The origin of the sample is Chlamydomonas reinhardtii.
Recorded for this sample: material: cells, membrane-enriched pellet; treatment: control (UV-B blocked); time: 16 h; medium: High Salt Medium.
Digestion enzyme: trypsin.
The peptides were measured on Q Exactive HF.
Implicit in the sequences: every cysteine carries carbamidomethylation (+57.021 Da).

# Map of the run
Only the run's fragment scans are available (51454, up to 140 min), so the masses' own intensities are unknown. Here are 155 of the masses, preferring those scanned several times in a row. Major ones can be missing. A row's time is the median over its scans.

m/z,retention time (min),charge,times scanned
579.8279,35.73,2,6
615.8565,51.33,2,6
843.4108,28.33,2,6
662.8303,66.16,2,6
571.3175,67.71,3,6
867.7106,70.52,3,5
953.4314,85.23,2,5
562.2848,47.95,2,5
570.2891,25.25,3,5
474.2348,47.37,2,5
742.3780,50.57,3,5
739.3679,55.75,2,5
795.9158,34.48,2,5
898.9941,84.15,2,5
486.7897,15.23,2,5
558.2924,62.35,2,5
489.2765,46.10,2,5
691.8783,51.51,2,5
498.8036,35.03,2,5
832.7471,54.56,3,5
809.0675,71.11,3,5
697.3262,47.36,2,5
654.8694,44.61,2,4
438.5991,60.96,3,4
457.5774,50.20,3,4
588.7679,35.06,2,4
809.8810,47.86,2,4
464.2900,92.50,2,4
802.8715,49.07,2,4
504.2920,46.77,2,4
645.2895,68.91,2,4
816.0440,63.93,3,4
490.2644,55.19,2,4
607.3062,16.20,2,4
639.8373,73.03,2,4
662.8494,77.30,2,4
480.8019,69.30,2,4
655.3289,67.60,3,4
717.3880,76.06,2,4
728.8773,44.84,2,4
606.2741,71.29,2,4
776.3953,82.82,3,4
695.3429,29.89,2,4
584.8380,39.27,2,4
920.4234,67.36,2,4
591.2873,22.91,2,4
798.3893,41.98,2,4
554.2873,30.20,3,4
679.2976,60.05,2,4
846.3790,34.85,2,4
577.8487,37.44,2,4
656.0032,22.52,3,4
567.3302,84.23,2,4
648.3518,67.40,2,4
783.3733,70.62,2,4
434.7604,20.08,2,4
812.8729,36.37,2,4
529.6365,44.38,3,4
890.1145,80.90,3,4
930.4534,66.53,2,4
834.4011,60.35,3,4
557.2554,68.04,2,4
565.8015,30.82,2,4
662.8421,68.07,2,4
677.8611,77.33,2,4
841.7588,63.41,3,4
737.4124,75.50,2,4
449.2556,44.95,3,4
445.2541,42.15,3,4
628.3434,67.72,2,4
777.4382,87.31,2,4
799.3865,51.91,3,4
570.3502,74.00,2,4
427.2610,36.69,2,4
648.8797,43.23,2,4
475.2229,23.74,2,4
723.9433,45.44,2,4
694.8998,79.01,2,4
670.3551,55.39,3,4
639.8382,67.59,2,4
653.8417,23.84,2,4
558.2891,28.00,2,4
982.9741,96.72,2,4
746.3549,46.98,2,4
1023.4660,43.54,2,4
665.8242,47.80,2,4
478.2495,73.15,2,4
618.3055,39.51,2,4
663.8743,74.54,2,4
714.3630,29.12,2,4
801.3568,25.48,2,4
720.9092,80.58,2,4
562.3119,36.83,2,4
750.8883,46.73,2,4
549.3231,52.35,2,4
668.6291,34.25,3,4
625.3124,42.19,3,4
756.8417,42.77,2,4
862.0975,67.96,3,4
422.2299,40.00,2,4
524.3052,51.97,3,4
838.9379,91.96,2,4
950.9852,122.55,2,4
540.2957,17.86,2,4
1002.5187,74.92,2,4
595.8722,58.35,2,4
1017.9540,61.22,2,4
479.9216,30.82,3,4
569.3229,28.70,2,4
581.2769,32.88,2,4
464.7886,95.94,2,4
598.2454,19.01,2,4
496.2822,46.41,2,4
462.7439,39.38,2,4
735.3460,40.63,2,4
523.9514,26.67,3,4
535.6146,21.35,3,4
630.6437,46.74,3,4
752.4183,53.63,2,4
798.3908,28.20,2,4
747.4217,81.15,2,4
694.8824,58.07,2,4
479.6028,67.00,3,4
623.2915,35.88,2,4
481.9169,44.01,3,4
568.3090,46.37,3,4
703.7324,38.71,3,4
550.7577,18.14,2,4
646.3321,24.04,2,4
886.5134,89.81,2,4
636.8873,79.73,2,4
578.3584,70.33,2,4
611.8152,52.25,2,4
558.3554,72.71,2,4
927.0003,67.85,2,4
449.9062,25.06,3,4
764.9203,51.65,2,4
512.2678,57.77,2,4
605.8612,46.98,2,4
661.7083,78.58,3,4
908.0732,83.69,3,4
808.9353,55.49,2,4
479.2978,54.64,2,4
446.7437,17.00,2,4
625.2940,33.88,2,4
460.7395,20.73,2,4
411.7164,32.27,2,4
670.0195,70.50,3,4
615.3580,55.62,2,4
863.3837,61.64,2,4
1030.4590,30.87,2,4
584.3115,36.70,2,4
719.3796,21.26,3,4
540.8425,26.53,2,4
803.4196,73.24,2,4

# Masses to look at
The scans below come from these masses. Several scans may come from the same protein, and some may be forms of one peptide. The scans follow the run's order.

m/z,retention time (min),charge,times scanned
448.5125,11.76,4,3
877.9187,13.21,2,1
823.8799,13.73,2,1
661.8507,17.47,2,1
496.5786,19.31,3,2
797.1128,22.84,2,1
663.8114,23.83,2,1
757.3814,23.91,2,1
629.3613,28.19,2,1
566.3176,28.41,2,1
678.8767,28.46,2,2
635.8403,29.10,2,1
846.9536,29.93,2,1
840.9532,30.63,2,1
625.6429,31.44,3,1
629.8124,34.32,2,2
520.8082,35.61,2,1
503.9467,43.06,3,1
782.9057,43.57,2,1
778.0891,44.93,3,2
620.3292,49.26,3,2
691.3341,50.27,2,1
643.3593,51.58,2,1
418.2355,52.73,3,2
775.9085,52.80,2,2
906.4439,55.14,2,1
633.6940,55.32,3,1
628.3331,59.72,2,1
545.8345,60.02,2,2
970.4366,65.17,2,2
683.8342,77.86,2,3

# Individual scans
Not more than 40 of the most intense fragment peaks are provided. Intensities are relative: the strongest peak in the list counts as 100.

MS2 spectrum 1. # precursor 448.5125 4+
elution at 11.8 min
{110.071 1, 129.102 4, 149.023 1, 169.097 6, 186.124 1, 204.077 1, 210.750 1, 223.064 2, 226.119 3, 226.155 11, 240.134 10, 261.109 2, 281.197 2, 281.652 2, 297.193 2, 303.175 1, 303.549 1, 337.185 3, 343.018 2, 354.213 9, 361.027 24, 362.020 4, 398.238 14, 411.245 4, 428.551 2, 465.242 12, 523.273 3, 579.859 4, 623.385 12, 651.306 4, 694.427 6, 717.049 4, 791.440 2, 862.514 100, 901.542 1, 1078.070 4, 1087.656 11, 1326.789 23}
Peptide: PAAPQPAAPKPAAPKPGPK
Confidence: very strong
Competing matches: none close
Source protein: Uncharacterized protein (CHLRE_06g285401v5, A0A2K3DPX1)
Peak identities: 129.102 = y_1-H2O | 169.097 = b_2 | 226.119 = int(PQ) | 226.155 = y_2-H2O | 240.134 = b_3 | 297.193 = int(APK) | 337.185 = b_4 | 398.238 = y_4 | 465.242 = b_5 | 579.859 = y_12++ | 623.385 = y_6 | 694.427 = y_7 | 862.514 = y_9 | 1087.656 = y_11 | 1326.789 = y_14

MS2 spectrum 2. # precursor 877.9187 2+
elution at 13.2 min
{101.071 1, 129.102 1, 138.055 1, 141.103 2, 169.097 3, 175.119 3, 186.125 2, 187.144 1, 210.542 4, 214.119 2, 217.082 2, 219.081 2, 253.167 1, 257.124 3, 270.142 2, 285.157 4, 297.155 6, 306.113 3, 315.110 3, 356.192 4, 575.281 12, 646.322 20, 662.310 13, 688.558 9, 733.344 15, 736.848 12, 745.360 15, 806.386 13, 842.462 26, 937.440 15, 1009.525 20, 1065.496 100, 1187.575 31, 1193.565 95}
Peptide: YTPAQQGAQYASGAGQR picked at isotope +1
Confidence: strong
Competing matches: none close
Source protein: SKI-interacting protein SKIP SNW domain-containing protein (CHLRE_01g051100v5, A0A2K3E831)
Peak identities: 101.071 = Imm-Q | 141.103 = int(PA-CO) | 169.097 = int(PA) | 175.119 = y_1 | 257.124 = int(QQ) | 270.142 = int(TPA) | 297.155 = int(PAQ) | 575.281 = y_6 | 646.322 = y_7 | 736.848 = y_15-NH3++ | 745.360 = y_15++ | 937.440 = y_9 | 1065.496 = y_11 | 1193.565 = y_12

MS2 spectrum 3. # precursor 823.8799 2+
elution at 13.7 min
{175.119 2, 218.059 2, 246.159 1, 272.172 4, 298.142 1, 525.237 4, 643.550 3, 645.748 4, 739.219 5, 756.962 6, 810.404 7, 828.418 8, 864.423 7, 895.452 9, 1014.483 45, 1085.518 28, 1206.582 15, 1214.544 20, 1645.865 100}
Peptide: LTGCEAGEEEGAAVPR picked at isotope +1
Confidence: strong
Competing matches: none close
Source protein: EF-hand domain-containing protein (CHLRE_06g260600v5, A0A2K3DMN5)
Peak identities: 175.119 = y_1 | 218.059 = int(GC) | 272.172 = y_2 | 810.404 = y_8-H2O | 828.418 = y_8 | 1014.483 = y_10 | 1085.518 = y_11

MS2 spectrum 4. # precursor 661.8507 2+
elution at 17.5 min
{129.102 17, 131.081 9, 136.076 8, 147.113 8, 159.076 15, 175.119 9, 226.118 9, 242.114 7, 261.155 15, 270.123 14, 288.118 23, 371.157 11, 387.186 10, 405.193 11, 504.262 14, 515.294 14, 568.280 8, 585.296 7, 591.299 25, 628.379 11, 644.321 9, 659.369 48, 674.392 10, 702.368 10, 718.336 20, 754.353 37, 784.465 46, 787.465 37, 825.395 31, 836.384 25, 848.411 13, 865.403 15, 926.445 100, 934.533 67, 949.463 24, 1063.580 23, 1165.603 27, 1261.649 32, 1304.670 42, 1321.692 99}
Peptide: SATEFKGDLLNK
Confidence: very strong
Competing matches: none close
Source protein: Uncharacterized protein (CHLRE_06g264350v5, A8HWZ6)
Peak identities: 129.102 = y_1-H2O | 131.081 = a_2 | 147.113 = y_1 | 159.076 = b_2 | 242.114 = b_3-H2O | 261.155 = y_2 | 371.157 = b_4-H2O | 659.369 = y_6 | 787.465 = y_7 | 836.384 = b_8 | 934.533 = y_8 | 949.463 = b_9 | 1063.580 = y_9

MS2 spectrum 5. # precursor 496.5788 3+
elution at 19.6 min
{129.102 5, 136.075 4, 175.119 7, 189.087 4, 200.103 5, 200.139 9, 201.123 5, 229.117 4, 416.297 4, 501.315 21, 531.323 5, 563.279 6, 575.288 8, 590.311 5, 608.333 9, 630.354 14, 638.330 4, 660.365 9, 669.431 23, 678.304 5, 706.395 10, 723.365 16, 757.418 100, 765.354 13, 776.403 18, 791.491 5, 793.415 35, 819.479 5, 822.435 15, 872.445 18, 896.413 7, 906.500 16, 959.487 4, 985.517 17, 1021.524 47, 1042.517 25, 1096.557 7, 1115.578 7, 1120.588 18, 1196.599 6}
Peptide: NIAM[+15.9949]GYVDKDFAK
Confidence: strong
Competing matches: none close
Source protein: Aminomethyltransferase (CHLRE_03g193750v5, A0A2K3DYI9)
Peak identities: 129.102 = y_1-H2O | 136.075 = Imm-Y | 200.139 = a_2 | 201.123 = y_2-NH3 | 608.333 = y_5 | 723.365 = y_6 | 765.354 = b_7 | 822.435 = y_7 | 985.517 = y_8 | 1042.517 = y_9 | 1196.599 = y_11-CH4SO

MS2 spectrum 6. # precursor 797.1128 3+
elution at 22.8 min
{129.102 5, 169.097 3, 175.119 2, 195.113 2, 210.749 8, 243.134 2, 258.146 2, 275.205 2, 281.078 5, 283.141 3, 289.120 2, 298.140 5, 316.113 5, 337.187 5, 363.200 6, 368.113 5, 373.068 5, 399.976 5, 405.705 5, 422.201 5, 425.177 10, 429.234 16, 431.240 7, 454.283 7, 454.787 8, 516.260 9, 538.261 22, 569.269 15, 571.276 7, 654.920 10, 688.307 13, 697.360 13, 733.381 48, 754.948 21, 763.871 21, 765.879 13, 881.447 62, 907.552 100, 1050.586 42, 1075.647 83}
Peptide: [+42.0106]-AAKPGSAGGAAPPPAAPAPPPVLEKK
Confidence: weak
Competing matches: none close
Source protein: Nudix hydrolase domain-containing protein (CHLRE_16g658075v5, A0A2K3CTD0), if the peptide is right
Peak identities: 129.102 = y_1-H2O | 169.097 = int(AP) | 195.113 = int(PP) | 243.134 = int(LE) | 258.146 = int(EK) | 275.205 = y_2 | 337.187 = int(AAPP) | 363.200 = int(APPP) | 405.705 = b_10++ | 454.283 = y_8++ | 454.787 = y_8++ 13C | 697.360 = b_17-H2O++ | 733.381 = b_18-NH3++ | 754.948 = y_15++ | 881.447 = b_11 | 907.552 = y_8 | 1075.647 = y_10

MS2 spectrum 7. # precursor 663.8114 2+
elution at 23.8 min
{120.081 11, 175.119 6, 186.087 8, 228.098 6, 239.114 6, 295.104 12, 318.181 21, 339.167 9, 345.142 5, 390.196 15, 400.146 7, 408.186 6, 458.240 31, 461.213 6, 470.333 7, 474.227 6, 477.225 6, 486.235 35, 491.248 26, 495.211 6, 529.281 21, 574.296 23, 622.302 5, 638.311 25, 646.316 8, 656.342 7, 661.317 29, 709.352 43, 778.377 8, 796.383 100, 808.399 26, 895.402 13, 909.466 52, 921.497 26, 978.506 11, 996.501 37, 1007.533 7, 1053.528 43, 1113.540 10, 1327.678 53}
Peptide: DGTGSLSAFTNEK
Confidence: very strong
Competing matches: none close
Source protein: Aminomethyltransferase (CHLRE_03g193750v5, A0A2K3DYI9)
Peak identities: 120.081 = Imm-F | 345.142 = int(TNE) | 390.196 = y_3 | 400.146 = b_5-H2O | 474.227 = y_4-NH3 | 491.248 = y_4 | 638.311 = y_5 | 709.352 = y_6 | 778.377 = y_7-H2O | 796.383 = y_7 | 909.466 = y_8 | 978.506 = y_9-H2O | 996.501 = y_9 | 1053.528 = y_10

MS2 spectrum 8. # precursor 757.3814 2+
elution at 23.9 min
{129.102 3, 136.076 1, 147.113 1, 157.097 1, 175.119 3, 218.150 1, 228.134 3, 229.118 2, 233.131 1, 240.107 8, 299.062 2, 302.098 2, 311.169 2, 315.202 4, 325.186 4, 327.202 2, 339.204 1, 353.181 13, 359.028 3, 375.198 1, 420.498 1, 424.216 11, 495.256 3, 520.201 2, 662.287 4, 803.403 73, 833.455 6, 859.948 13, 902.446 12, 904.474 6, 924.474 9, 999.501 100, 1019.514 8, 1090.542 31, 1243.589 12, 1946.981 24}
Peptide: [-17.0265]-QQLAADADFAGKPAK
Confidence: strong
Competing matches: none close
Source protein: Elongation factor Ts, mitochondrial (EFTS, A0A2K3DA57)
Peak identities: 129.102 = y_1-H2O | 147.113 = y_1 | 218.150 = y_2 | 302.098 = int(DAD) | 315.202 = y_3 | 325.186 = a_3 | 353.181 = b_3 | 424.216 = b_4 | 495.256 = b_5 | 833.455 = y_8 | 904.474 = y_9 | 1019.514 = y_10 | 1090.542 = y_11

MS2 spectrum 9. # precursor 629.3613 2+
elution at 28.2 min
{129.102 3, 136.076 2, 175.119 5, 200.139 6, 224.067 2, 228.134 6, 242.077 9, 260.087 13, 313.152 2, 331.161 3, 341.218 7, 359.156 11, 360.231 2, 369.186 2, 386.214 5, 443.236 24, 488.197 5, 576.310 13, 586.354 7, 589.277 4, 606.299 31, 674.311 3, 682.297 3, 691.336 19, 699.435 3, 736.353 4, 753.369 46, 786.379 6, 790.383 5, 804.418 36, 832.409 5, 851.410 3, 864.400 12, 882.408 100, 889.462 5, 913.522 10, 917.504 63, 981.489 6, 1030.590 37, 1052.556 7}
Peptide: NLLLLDSEGKR
Confidence: very strong
Competing matches: none close
Source protein: Coatomer subunit zeta (CHLRE_08g371450v5, A8JET7)
Peak identities: 175.119 = y_1 | 200.139 = a_2 | 228.134 = b_2 | 341.218 = b_3 | 360.231 = y_3 | 576.310 = y_5 | 674.311 = y_6-NH3 | 691.336 = y_6 | 804.418 = y_7 | 917.504 = y_8 | 1030.590 = y_9

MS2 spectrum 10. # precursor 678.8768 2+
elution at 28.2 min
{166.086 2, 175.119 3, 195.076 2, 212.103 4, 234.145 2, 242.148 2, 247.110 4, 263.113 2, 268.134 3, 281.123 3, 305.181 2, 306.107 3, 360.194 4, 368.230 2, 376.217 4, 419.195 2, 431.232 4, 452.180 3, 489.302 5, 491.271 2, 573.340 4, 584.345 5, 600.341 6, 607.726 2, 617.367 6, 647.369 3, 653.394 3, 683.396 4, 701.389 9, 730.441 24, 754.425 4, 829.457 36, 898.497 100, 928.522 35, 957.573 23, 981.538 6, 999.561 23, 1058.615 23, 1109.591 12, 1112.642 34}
Peptide: NPSTGAVLQIAASK
Confidence: very strong
Competing matches: none close
Source protein: Uncharacterized protein (CHLRE_06g285401v5, A0A2K3DPX1)
Peak identities: 195.076 = b_2-NH3 | 212.103 = b_2 | 234.145 = y_2 | 281.123 = b_3-H2O | 305.181 = y_3 | 376.217 = y_4 | 489.302 = y_5 | 573.340 = y_12++ | 600.341 = y_6-NH3 | 617.367 = y_6 | 730.441 = y_7 | 957.573 = y_10 | 981.538 = b_10 | 1058.615 = y_11

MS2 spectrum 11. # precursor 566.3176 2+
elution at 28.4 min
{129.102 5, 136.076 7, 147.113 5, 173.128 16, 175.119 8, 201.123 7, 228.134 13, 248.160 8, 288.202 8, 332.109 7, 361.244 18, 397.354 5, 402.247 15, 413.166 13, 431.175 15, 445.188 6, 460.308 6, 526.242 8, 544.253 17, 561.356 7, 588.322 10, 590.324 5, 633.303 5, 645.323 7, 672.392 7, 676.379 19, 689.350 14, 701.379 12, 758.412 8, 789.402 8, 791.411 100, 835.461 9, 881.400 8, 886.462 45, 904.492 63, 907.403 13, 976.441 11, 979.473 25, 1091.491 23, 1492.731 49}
Peptide: GGIIDDTVITK
Confidence: very strong
Competing matches: none close
Source protein: Aminomethyltransferase (CHLRE_03g193750v5, A0A2K3DYI9)
Peak identities: 129.102 = y_1-H2O | 147.113 = y_1 | 228.134 = b_3 | 248.160 = y_2 | 332.109 = int(DDT) | 361.244 = y_3 | 431.175 = int(DDTV) | 445.188 = int(IDDT) | 460.308 = y_4 | 561.356 = y_5 | 676.379 = y_6 | 791.411 = y_7 | 904.492 = y_8

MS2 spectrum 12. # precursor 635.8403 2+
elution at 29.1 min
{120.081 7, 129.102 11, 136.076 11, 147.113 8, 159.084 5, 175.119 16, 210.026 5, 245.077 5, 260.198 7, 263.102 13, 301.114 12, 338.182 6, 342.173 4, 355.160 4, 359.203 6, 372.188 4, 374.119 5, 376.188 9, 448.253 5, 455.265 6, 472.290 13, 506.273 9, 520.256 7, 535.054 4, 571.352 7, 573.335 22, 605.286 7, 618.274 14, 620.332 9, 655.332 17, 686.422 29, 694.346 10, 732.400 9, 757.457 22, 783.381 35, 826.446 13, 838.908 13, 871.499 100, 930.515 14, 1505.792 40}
Peptide: DAGGVNALTPSLR
Confidence: very strong
Competing matches: none close
Source protein: MalT-like TPR region domain-containing protein (CHLRE_06g267300v5, A0A2K3DN49)
Peak identities: 175.119 = y_1 | 301.114 = b_4 | 455.265 = y_4-NH3 | 472.290 = y_4 | 573.335 = y_5 | 686.422 = y_6 | 757.457 = y_7 | 871.499 = y_8

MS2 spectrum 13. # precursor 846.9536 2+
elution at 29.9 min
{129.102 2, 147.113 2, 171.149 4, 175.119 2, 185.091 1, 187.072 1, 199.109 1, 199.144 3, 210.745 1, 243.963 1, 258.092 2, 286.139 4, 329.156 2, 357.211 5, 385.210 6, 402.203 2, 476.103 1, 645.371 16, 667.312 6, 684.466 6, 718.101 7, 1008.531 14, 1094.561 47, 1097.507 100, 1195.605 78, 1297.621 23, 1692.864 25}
Peptide: VVGEITSGAFSPCLKK
Confidence: strong
Competing matches: none close
Source protein: Aminomethyltransferase (CHLRE_03g193750v5, A0A2K3DYI9)
Peak identities: 129.102 = y_1-H2O | 147.113 = y_1 | 171.149 = a_2 | 185.091 = int(SP) | 187.072 = int(GE) | 199.144 = b_2 | 258.092 = int(PC) | 286.139 = int(VGE) | 357.211 = a_4 | 385.210 = b_4 | 645.371 = y_5 | 1094.561 = y_10 | 1195.605 = y_11

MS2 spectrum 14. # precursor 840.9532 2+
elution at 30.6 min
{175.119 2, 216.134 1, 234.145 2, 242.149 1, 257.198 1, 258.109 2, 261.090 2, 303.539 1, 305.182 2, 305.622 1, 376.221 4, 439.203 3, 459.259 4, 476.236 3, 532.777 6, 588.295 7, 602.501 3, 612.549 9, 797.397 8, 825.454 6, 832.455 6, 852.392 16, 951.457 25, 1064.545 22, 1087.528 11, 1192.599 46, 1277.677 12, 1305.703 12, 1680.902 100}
Against scan 10, this peptide measures about 324.15 Da heavier. The peaks in common include scan 10's y_2, y_3 and y_4. Shifted by that mass: that scan's b_10 to 1305.703 (b_13 here).
Peptide: [-17.0265]-QGRNPSTGAVLQIAASK
Confidence: very strong
Competing matches: none close
Source protein: Uncharacterized protein (CHLRE_06g285401v5, A0A2K3DPX1)
Peak identities: 216.134 = y_2-H2O | 234.145 = y_2 | 242.149 = int(LQ) | 305.182 = y_3 | 376.221 = y_4 | 439.203 = b_4 | 476.236 = b_10++ | 532.777 = b_11++ | 588.295 = b_12-NH3++ | 832.455 = p-NH3++ | 852.392 = b_9 | 951.457 = b_10 | 1064.545 = b_11 | 1192.599 = b_12 | 1305.703 = b_13 | 1680.902 = p

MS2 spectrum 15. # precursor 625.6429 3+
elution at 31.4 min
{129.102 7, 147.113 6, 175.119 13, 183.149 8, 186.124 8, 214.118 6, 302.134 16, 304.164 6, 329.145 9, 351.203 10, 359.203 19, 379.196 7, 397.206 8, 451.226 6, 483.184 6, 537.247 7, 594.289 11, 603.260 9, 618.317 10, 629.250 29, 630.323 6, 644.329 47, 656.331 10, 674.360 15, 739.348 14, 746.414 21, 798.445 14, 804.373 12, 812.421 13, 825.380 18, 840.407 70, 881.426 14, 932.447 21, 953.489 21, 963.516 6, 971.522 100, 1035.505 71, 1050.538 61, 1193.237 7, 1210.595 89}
Peptide: GADGEQAPVPITEQTFSK
Confidence: strong
Competing matches: none close
Source protein: Coatomer subunit zeta (CHLRE_08g371450v5, A8JET7)
Peak identities: 129.102 = y_1-H2O | 147.113 = y_1 | 329.145 = int(EQA) | 629.250 = b_7 | 739.348 = y_6 | 825.380 = b_9 | 840.407 = y_7 | 953.489 = y_8 | 1035.505 = b_11 | 1050.538 = y_9

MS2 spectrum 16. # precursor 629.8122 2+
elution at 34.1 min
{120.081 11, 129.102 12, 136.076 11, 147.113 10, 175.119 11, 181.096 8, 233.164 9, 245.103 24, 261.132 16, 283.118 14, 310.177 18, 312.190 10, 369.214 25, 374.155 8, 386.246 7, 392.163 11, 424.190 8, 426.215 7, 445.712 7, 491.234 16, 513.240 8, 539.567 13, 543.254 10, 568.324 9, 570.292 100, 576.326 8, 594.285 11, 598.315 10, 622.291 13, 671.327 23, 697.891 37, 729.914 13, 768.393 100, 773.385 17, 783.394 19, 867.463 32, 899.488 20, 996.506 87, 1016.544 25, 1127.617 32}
Peptide: M[+15.9949]PFVPTPYYK
Confidence: very strong
Competing matches: none close
Source protein: Aminomethyltransferase (CHLRE_03g193750v5, A0A2K3DYI9)
Peak identities: 120.081 = Imm-F | 129.102 = y_1-H2O | 136.076 = Imm-Y | 147.113 = y_1 | 181.096 = b_2-CH4SO | 310.177 = y_2 | 374.155 = b_3-H2O | 392.163 = b_3 | 491.234 = b_4 | 570.292 = y_4 | 622.291 = int(PTPYY) | 768.393 = y_6 | 867.463 = y_7 | 996.506 = y_8-H2O

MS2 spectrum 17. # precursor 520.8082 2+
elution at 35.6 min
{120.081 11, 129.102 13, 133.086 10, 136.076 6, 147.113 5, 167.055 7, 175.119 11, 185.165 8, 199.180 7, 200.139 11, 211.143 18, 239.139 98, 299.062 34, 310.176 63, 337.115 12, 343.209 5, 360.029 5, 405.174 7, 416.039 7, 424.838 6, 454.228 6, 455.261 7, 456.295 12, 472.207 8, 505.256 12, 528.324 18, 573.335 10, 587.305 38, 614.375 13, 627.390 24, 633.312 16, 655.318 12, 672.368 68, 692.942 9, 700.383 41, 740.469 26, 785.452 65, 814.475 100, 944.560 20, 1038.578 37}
Peptide: GVVLSELAPR
Confidence: very strong
Competing matches: none close
Source protein: Protein kinase domain-containing protein (CHLRE_12g517000v5, A0A2K3D3T4)
Peak identities: 129.102 = a_2 | 175.119 = y_1 | 343.209 = y_3 | 456.295 = y_4 | 672.368 = y_6 | 785.452 = y_7

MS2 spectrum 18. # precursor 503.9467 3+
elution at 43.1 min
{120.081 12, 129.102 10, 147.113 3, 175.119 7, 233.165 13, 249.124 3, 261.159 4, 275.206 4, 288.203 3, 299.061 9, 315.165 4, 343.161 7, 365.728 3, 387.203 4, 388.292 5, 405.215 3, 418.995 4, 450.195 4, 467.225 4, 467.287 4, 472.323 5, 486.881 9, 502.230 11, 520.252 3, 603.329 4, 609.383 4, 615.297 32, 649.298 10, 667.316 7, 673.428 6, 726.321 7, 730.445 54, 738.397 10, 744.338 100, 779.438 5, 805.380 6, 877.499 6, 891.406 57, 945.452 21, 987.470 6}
Peptide: EKFDFLGGDIIKK
Confidence: very strong
Competing matches: none close
Source protein: Aminomethyltransferase (CHLRE_03g193750v5, A0A2K3DYI9)
Peak identities: 120.081 = Imm-F | 129.102 = y_1-H2O | 147.113 = y_1 | 275.206 = y_2 | 343.161 = int(LGGD) | 365.728 = y_7++ | 387.203 = b_3-H2O | 388.292 = y_3 | 405.215 = b_3 | 502.230 = b_4-H2O | 649.298 = b_5-H2O | 667.316 = b_5 | 673.428 = y_6 | 730.445 = y_7

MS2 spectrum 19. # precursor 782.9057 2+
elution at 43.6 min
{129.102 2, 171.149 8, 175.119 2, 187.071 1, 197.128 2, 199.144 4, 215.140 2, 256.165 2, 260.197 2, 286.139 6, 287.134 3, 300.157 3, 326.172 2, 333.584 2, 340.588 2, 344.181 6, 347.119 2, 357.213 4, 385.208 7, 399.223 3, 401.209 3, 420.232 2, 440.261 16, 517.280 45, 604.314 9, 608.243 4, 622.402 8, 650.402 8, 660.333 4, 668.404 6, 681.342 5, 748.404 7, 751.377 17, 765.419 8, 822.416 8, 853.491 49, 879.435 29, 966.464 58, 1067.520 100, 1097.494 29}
Compared with scan 13, this peptide measures about 128.10 Da lighter. Recurring here: scan 13's b_2 and b_4. Shifted by that mass: scan 13's y_5 to 517.280 (y_4 here), y_10 to 966.464 (y_9 here), y_11 to 1067.520 (y_10 here).
Peptide: VVGEITSGAFSPCLK
Confidence: very strong
Competing matches: none close
Source protein: Aminomethyltransferase (CHLRE_03g193750v5, A0A2K3DYI9)
Peak identities: 129.102 = y_1-H2O | 171.149 = a_2 | 187.071 = int(GE) | 197.128 = int(IT-H2O) | 199.144 = b_2 | 215.140 = int(IT) | 256.165 = b_3 | 260.197 = y_2 | 286.139 = int(VGE) | 300.157 = int(GEI) | 326.172 = int(EIT-H2O) | 344.181 = int(EIT) | 357.213 = a_4 | 385.208 = b_4 | 399.223 = int(VGEI) | 420.232 = y_3 | 517.280 = y_4 | 604.314 = y_5 | 751.377 = y_6 | 822.416 = y_7 | 879.435 = y_8 | 966.464 = y_9 | 1067.520 = y_10

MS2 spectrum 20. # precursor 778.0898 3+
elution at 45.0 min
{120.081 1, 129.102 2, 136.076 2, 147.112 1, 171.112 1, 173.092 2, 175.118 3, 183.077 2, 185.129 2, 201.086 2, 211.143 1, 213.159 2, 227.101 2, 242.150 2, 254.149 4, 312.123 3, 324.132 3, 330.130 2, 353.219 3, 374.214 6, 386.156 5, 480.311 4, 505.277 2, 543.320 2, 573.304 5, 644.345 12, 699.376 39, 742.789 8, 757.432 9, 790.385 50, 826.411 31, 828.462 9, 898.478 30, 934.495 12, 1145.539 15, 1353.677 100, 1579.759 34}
Peptide: LASVVVLAPEPDDKAQPLDAAGR
Confidence: strong
Competing matches: none close
Source protein: Elongation factor Ts, mitochondrial (EFTS, A0A2K3DA57)
Peak identities: 175.118 = y_1 | 185.129 = b_2 | 211.143 = int(PL) | 213.159 = int(VL) | 227.101 = int(PE) | 254.149 = b_3-H2O | 353.219 = b_4-H2O | 374.214 = y_4 | 505.277 = y_10-NH3++ | 699.376 = y_7 | 790.385 = y_15++ | 898.478 = y_9 | 1353.677 = y_13 | 1579.759 = y_15

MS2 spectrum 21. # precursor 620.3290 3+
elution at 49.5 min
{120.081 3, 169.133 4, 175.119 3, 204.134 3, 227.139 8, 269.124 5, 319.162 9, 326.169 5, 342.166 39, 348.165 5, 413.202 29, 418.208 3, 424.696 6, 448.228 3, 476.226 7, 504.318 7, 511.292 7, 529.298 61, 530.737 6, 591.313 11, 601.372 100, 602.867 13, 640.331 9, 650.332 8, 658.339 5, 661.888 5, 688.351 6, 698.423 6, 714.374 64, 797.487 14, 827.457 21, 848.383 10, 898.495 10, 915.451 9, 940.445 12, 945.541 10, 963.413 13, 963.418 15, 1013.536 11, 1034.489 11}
Peptide: [-17.0265]-QVHGAKEDDVPVPPLFK
Confidence: very strong
Competing matches: none close
Source protein: Uncharacterized protein (CHLRE_02g141100v5, A8J0N1)
Peak identities: 120.081 = Imm-F | 204.134 = y_3++ | 348.165 = b_3 | 424.696 = b_8++ | 448.228 = a_5 | 476.226 = b_5 | 504.318 = y_4 | 601.372 = y_5 | 797.487 = y_7 | 848.383 = b_8 | 963.418 = b_9

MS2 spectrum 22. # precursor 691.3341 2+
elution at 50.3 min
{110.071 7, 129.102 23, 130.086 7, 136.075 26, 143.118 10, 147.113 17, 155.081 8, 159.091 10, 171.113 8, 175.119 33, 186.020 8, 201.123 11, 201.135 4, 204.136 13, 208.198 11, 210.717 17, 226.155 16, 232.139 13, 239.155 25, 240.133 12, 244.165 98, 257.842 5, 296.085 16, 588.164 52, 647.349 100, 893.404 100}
Peptide: no confident match

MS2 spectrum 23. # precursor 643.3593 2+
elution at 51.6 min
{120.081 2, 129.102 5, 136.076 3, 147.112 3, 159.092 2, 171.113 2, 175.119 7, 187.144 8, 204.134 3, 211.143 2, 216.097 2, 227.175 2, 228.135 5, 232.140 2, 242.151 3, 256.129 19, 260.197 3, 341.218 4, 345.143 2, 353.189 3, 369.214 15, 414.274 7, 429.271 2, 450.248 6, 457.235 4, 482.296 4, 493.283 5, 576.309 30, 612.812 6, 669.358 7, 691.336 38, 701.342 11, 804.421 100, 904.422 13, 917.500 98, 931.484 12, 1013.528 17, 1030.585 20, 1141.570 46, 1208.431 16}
Compared with scan 9, this peptide measures about 28.00 Da heavier. The peaks in common include that scan's y_1, y_5, y_6, y_7, y_8 and y_9. Moved by the same mass: that scan's b_2 to 256.129, b_3 to 369.214.
Peptide: [+27.9949]-NLLLLDSEGKR
Confidence: strong
Competing matches: none close
Source protein: Coatomer subunit zeta (CHLRE_08g371450v5, A8JET7)
Peak identities: 175.119 = y_1 | 227.175 = int(LL) | 228.135 = a_2 | 256.129 = b_2 | 341.218 = a_3 | 369.214 = b_3 | 450.248 = y_8-H2O++ | 482.296 = b_4 | 576.309 = y_5 | 691.336 = y_6 | 804.421 = y_7 | 917.500 = y_8 | 1030.585 = y_9

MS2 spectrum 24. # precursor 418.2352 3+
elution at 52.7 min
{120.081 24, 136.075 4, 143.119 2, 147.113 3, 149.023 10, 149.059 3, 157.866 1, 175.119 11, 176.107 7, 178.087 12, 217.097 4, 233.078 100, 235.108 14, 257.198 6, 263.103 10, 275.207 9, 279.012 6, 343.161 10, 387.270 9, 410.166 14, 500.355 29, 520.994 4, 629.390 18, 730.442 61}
Against scan 18, the neutral mass is about 257.13 Da lighter. Shared peaks include that scan's y_1, y_2 and y_7.
Peptide: FDFLGGDIIKK
Confidence: very strong
Competing matches: none close
Source protein: Aminomethyltransferase (CHLRE_03g193750v5, A0A2K3DYI9)
Peak identities: 120.081 = Imm-F | 147.113 = y_1 | 235.108 = a_2 | 257.198 = y_2-H2O | 263.103 = b_2 | 275.207 = y_2 | 343.161 = int(LGGD) | 410.166 = b_3 | 730.442 = y_7

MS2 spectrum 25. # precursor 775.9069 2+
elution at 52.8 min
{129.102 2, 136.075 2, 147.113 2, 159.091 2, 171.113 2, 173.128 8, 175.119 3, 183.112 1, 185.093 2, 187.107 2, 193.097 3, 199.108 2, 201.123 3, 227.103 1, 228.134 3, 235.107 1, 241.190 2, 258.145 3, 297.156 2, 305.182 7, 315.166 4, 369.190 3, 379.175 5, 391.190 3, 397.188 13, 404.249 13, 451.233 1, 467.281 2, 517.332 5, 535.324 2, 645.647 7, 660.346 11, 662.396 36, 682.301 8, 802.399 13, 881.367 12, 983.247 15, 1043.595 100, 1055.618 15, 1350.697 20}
Peptide: SLGGLTENDFIVASK
Confidence: very strong
Competing matches: none close
Source protein: 4a-hydroxytetrahydrobiopterin dehydratase (CHLRE_01g049000v5, A8HN94)
Peak identities: 129.102 = y_1-H2O | 147.113 = y_1 | 173.128 = a_2 | 183.112 = b_2-H2O | 201.123 = b_2 | 258.145 = b_3 | 297.156 = b_4-H2O | 305.182 = y_3 | 315.166 = b_4 | 404.249 = y_4 | 517.332 = y_5 | 1350.697 = y_13

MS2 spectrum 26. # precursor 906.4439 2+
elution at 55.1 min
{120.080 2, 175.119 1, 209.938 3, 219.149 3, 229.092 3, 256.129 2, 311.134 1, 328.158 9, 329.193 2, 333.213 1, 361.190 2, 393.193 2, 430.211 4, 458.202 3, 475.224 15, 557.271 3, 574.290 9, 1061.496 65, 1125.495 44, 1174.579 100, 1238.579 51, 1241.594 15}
Peptide: FVNNVIGGENFIDM[+15.9949]AR
Confidence: strong
Competing matches: none close
Source protein: Uncharacterized protein (CHLRE_02g141100v5, A8J0N1)
Peak identities: 120.080 = Imm-F | 175.119 = y_1 | 219.149 = a_2 | 328.158 = int(VNN) | 329.193 = y_3-CH4SO | 361.190 = b_3 | 393.193 = y_3 | 458.202 = b_4-NH3 | 475.224 = b_4 | 557.271 = b_5-NH3 | 574.290 = b_5 | 1061.496 = y_10-CH4SO | 1125.495 = y_10 | 1174.579 = y_11-CH4SO | 1238.579 = y_11

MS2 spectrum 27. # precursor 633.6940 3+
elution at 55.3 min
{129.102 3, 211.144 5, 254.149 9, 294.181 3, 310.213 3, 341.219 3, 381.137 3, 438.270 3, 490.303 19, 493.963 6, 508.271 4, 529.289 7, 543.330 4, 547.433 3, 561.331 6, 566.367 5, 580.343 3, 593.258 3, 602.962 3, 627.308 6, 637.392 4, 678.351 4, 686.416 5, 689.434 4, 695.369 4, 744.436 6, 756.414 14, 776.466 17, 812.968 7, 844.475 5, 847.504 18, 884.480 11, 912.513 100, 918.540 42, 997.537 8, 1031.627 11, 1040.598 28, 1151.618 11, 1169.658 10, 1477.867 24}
Against scan 10, the neutral mass is about 542.32 Da heavier. Moved by the same mass: that scan's y_2 to 776.466 (y_7 here), y_3 to 847.504 (y_8 here), y_4 to 918.540 (y_9 here), y_5 to 1031.627 (y_10 here).
Peptide: NPSTGAVLQIAASKAPVFK
Confidence: very strong
Competing matches: none close
Source protein: Uncharacterized protein (CHLRE_06g285401v5, A0A2K3DPX1)
Peak identities: 129.102 = y_1-H2O | 294.181 = y_2 | 341.219 = int(VLQ) | 490.303 = y_4 | 561.331 = y_5 | 580.343 = y_11++ | 627.308 = b_7 | 686.416 = y_13++ | 689.434 = y_6 | 776.466 = y_7 | 847.504 = y_8 | 918.540 = y_9 | 1031.627 = y_10

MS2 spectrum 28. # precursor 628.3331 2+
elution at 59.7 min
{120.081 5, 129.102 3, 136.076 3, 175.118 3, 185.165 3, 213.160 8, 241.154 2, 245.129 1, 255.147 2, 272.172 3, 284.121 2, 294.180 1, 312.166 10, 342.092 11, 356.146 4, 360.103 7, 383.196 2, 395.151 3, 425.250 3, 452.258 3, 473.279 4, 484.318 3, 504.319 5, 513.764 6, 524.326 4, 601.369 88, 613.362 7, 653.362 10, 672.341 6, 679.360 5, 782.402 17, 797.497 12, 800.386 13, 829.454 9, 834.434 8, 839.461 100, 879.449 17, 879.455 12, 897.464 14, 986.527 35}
Compared with scan 21, this peptide measures about 603.31 Da lighter. Recurring here: that scan's y_4 and y_5. Shifted by that mass: scan 21's b_9 to 360.103 (b_3 here).
Peptide: EDDVPVPPLFK
Confidence: very strong
Competing matches: none close
Source protein: Uncharacterized protein (CHLRE_02g141100v5, A8J0N1)
Peak identities: 120.081 = Imm-F | 129.102 = y_1-H2O | 294.180 = y_2 | 342.092 = b_3-H2O | 360.103 = b_3 | 504.319 = y_4 | 601.369 = y_5

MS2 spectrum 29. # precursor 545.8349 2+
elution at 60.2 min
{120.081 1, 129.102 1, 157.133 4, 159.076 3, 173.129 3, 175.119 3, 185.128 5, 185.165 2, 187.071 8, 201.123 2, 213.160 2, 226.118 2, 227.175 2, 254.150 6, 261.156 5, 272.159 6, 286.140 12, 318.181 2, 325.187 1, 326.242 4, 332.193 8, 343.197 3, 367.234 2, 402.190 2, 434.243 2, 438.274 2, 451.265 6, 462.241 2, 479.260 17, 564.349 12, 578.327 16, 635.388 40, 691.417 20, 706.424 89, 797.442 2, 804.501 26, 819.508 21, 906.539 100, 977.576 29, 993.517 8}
Peptide: LASLAALYIR
Confidence: very strong
Competing matches: none close
Source protein: Uncharacterized protein (CHLRE_06g264350v5, A8HWZ6)
Peak identities: 157.133 = a_2 | 159.076 = int(AS) | 173.129 = int(SL-CO) | 175.119 = y_1 | 185.128 = b_2 | 201.123 = int(SL) | 254.150 = b_3-H2O | 272.159 = b_3 | 343.197 = int(ASLA) | 367.234 = b_4-H2O | 434.243 = y_3-NH3 | 438.274 = b_5-H2O | 451.265 = y_3 | 564.349 = y_4 | 635.388 = y_5 | 706.424 = y_6 | 819.508 = y_7 | 906.539 = y_8 | 977.576 = y_9

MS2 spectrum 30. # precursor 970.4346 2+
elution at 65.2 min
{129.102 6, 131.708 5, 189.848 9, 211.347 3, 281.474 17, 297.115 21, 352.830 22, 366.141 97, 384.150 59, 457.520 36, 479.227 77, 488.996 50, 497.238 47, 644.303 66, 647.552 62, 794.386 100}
Peptide: [-17.0265]-QNASLFDVSHM[+15.9949]CGFSLK
Confidence: strong
Competing matches: none close
Source protein: Aminomethyltransferase (CHLRE_03g193750v5, A0A2K3DYI9)
Peak identities: 129.102 = y_1-H2O | 297.115 = b_3 | 366.141 = b_4-H2O | 384.150 = b_4 | 479.227 = b_5-H2O | 497.238 = b_5 | 644.303 = b_6 | 794.386 = y_7-CH4SO

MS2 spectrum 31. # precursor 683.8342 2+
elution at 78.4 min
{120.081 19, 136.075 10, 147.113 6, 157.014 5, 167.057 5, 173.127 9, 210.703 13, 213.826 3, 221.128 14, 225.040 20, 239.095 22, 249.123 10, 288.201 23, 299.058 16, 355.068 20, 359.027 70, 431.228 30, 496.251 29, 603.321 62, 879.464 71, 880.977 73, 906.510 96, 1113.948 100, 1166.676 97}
Peptide: no reliable match

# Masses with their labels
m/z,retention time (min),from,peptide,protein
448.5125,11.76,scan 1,PAAPQPAAPKPAAPKPGPK,Uncharacterized protein (A0A2K3DPX1)
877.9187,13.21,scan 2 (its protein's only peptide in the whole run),YTPAQQGAQYASGAGQR picked at isotope +1,SKI-interacting protein SKIP SNW domain-containing protein (A0A2K3E831) (rests on one peptide)
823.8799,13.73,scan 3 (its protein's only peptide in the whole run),LTGCEAGEEEGAAVPR picked at isotope +1,EF-hand domain-containing protein (A0A2K3DMN5) (rests on one peptide)
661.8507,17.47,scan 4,SATEFKGDLLNK,Uncharacterized protein (A8HWZ6)
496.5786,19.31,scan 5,NIAM[+15.9949]GYVDKDFAK,Aminomethyltransferase (A0A2K3DYI9)
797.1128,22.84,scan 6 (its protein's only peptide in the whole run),[+42.0106]-AAKPGSAGGAAPPPAAPAPPPVLEKK (uncertain),"Nudix hydrolase domain-containing protein (A0A2K3CTD0), if the peptide is right (rests on one peptide)"
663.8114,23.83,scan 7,DGTGSLSAFTNEK,Aminomethyltransferase (A0A2K3DYI9)
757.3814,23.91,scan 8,[-17.0265]-QQLAADADFAGKPAK,EFTS
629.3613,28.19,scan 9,NLLLLDSEGKR,Coatomer subunit zeta (A8JET7)
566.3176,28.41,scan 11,GGIIDDTVITK,Aminomethyltransferase (A0A2K3DYI9)
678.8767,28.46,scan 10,NPSTGAVLQIAASK,Uncharacterized protein (A0A2K3DPX1)
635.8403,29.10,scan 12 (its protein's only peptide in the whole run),DAGGVNALTPSLR,MalT-like TPR region domain-containing protein (A0A2K3DN49) (rests on one peptide)
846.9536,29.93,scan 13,VVGEITSGAFSPCLKK,Aminomethyltransferase (A0A2K3DYI9)
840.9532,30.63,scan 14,[-17.0265]-QGRNPSTGAVLQIAASK,Uncharacterized protein (A0A2K3DPX1)
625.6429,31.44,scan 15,GADGEQAPVPITEQTFSK,Coatomer subunit zeta (A8JET7)
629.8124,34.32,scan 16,M[+15.9949]PFVPTPYYK,Aminomethyltransferase (A0A2K3DYI9)
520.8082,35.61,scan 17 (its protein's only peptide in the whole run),GVVLSELAPR,Protein kinase domain-containing protein (A0A2K3D3T4) (rests on one peptide)
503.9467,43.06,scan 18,EKFDFLGGDIIKK,Aminomethyltransferase (A0A2K3DYI9)
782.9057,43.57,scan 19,VVGEITSGAFSPCLK,Aminomethyltransferase (A0A2K3DYI9)
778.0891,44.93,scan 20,LASVVVLAPEPDDKAQPLDAAGR,EFTS
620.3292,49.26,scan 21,[-17.0265]-QVHGAKEDDVPVPPLFK,Uncharacterized protein (A8J0N1)
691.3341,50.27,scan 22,unknown,-
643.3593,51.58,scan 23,[+27.9949]-NLLLLDSEGKR,Coatomer subunit zeta (A8JET7)
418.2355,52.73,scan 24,FDFLGGDIIKK,Aminomethyltransferase (A0A2K3DYI9)
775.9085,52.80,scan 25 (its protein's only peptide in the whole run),SLGGLTENDFIVASK,4a-hydroxytetrahydrobiopterin dehydratase (A8HN94) (rests on one peptide)
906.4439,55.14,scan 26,FVNNVIGGENFIDM[+15.9949]AR,Uncharacterized protein (A8J0N1)
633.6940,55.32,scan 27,NPSTGAVLQIAASKAPVFK,Uncharacterized protein (A0A2K3DPX1)
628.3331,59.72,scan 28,EDDVPVPPLFK,Uncharacterized protein (A8J0N1)
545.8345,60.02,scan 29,LASLAALYIR,Uncharacterized protein (A8HWZ6)
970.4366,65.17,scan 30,[-17.0265]-QNASLFDVSHM[+15.9949]CGFSLK,Aminomethyltransferase (A0A2K3DYI9)
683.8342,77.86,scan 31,unknown,-

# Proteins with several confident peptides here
- Scans 1, 10, 14 and 27: 4 peptides of Uncharacterized protein (CHLRE_06g285401v5, A0A2K3DPX1). These scans cover residues 97-118 and 159-177 of its 178 residues.
- Scans 4 and 29: 2 peptides of Uncharacterized protein (CHLRE_06g264350v5, A8HWZ6). These scans cover residues 49-60 and 89-98 of its 225 residues.
- Scans 5, 7, 11, 13, 16, 18, 19, 24 and 30: 9 peptides of Aminomethyltransferase (CHLRE_03g193750v5, A0A2K3DYI9). These scans cover residues 83-99, 120-143, 309-321, 354-382 and 403-412 of its 419 residues.
- Scans 8 and 20: 2 peptides of Elongation factor Ts, mitochondrial (EFTS, A0A2K3DA57). These scans cover residues 235-257 and 300-314 of its 395 residues.
- Scans 9, 15 and 23: 2 peptides of Coatomer subunit zeta (CHLRE_08g371450v5, A8JET7). These scans cover residues 13-23 and 152-169 of its 184 residues.
- Scans 21, 26 and 28: 3 peptides of Uncharacterized protein (CHLRE_02g141100v5, A8J0N1). These scans cover residues 320-336 and 384-399 of its 404 residues.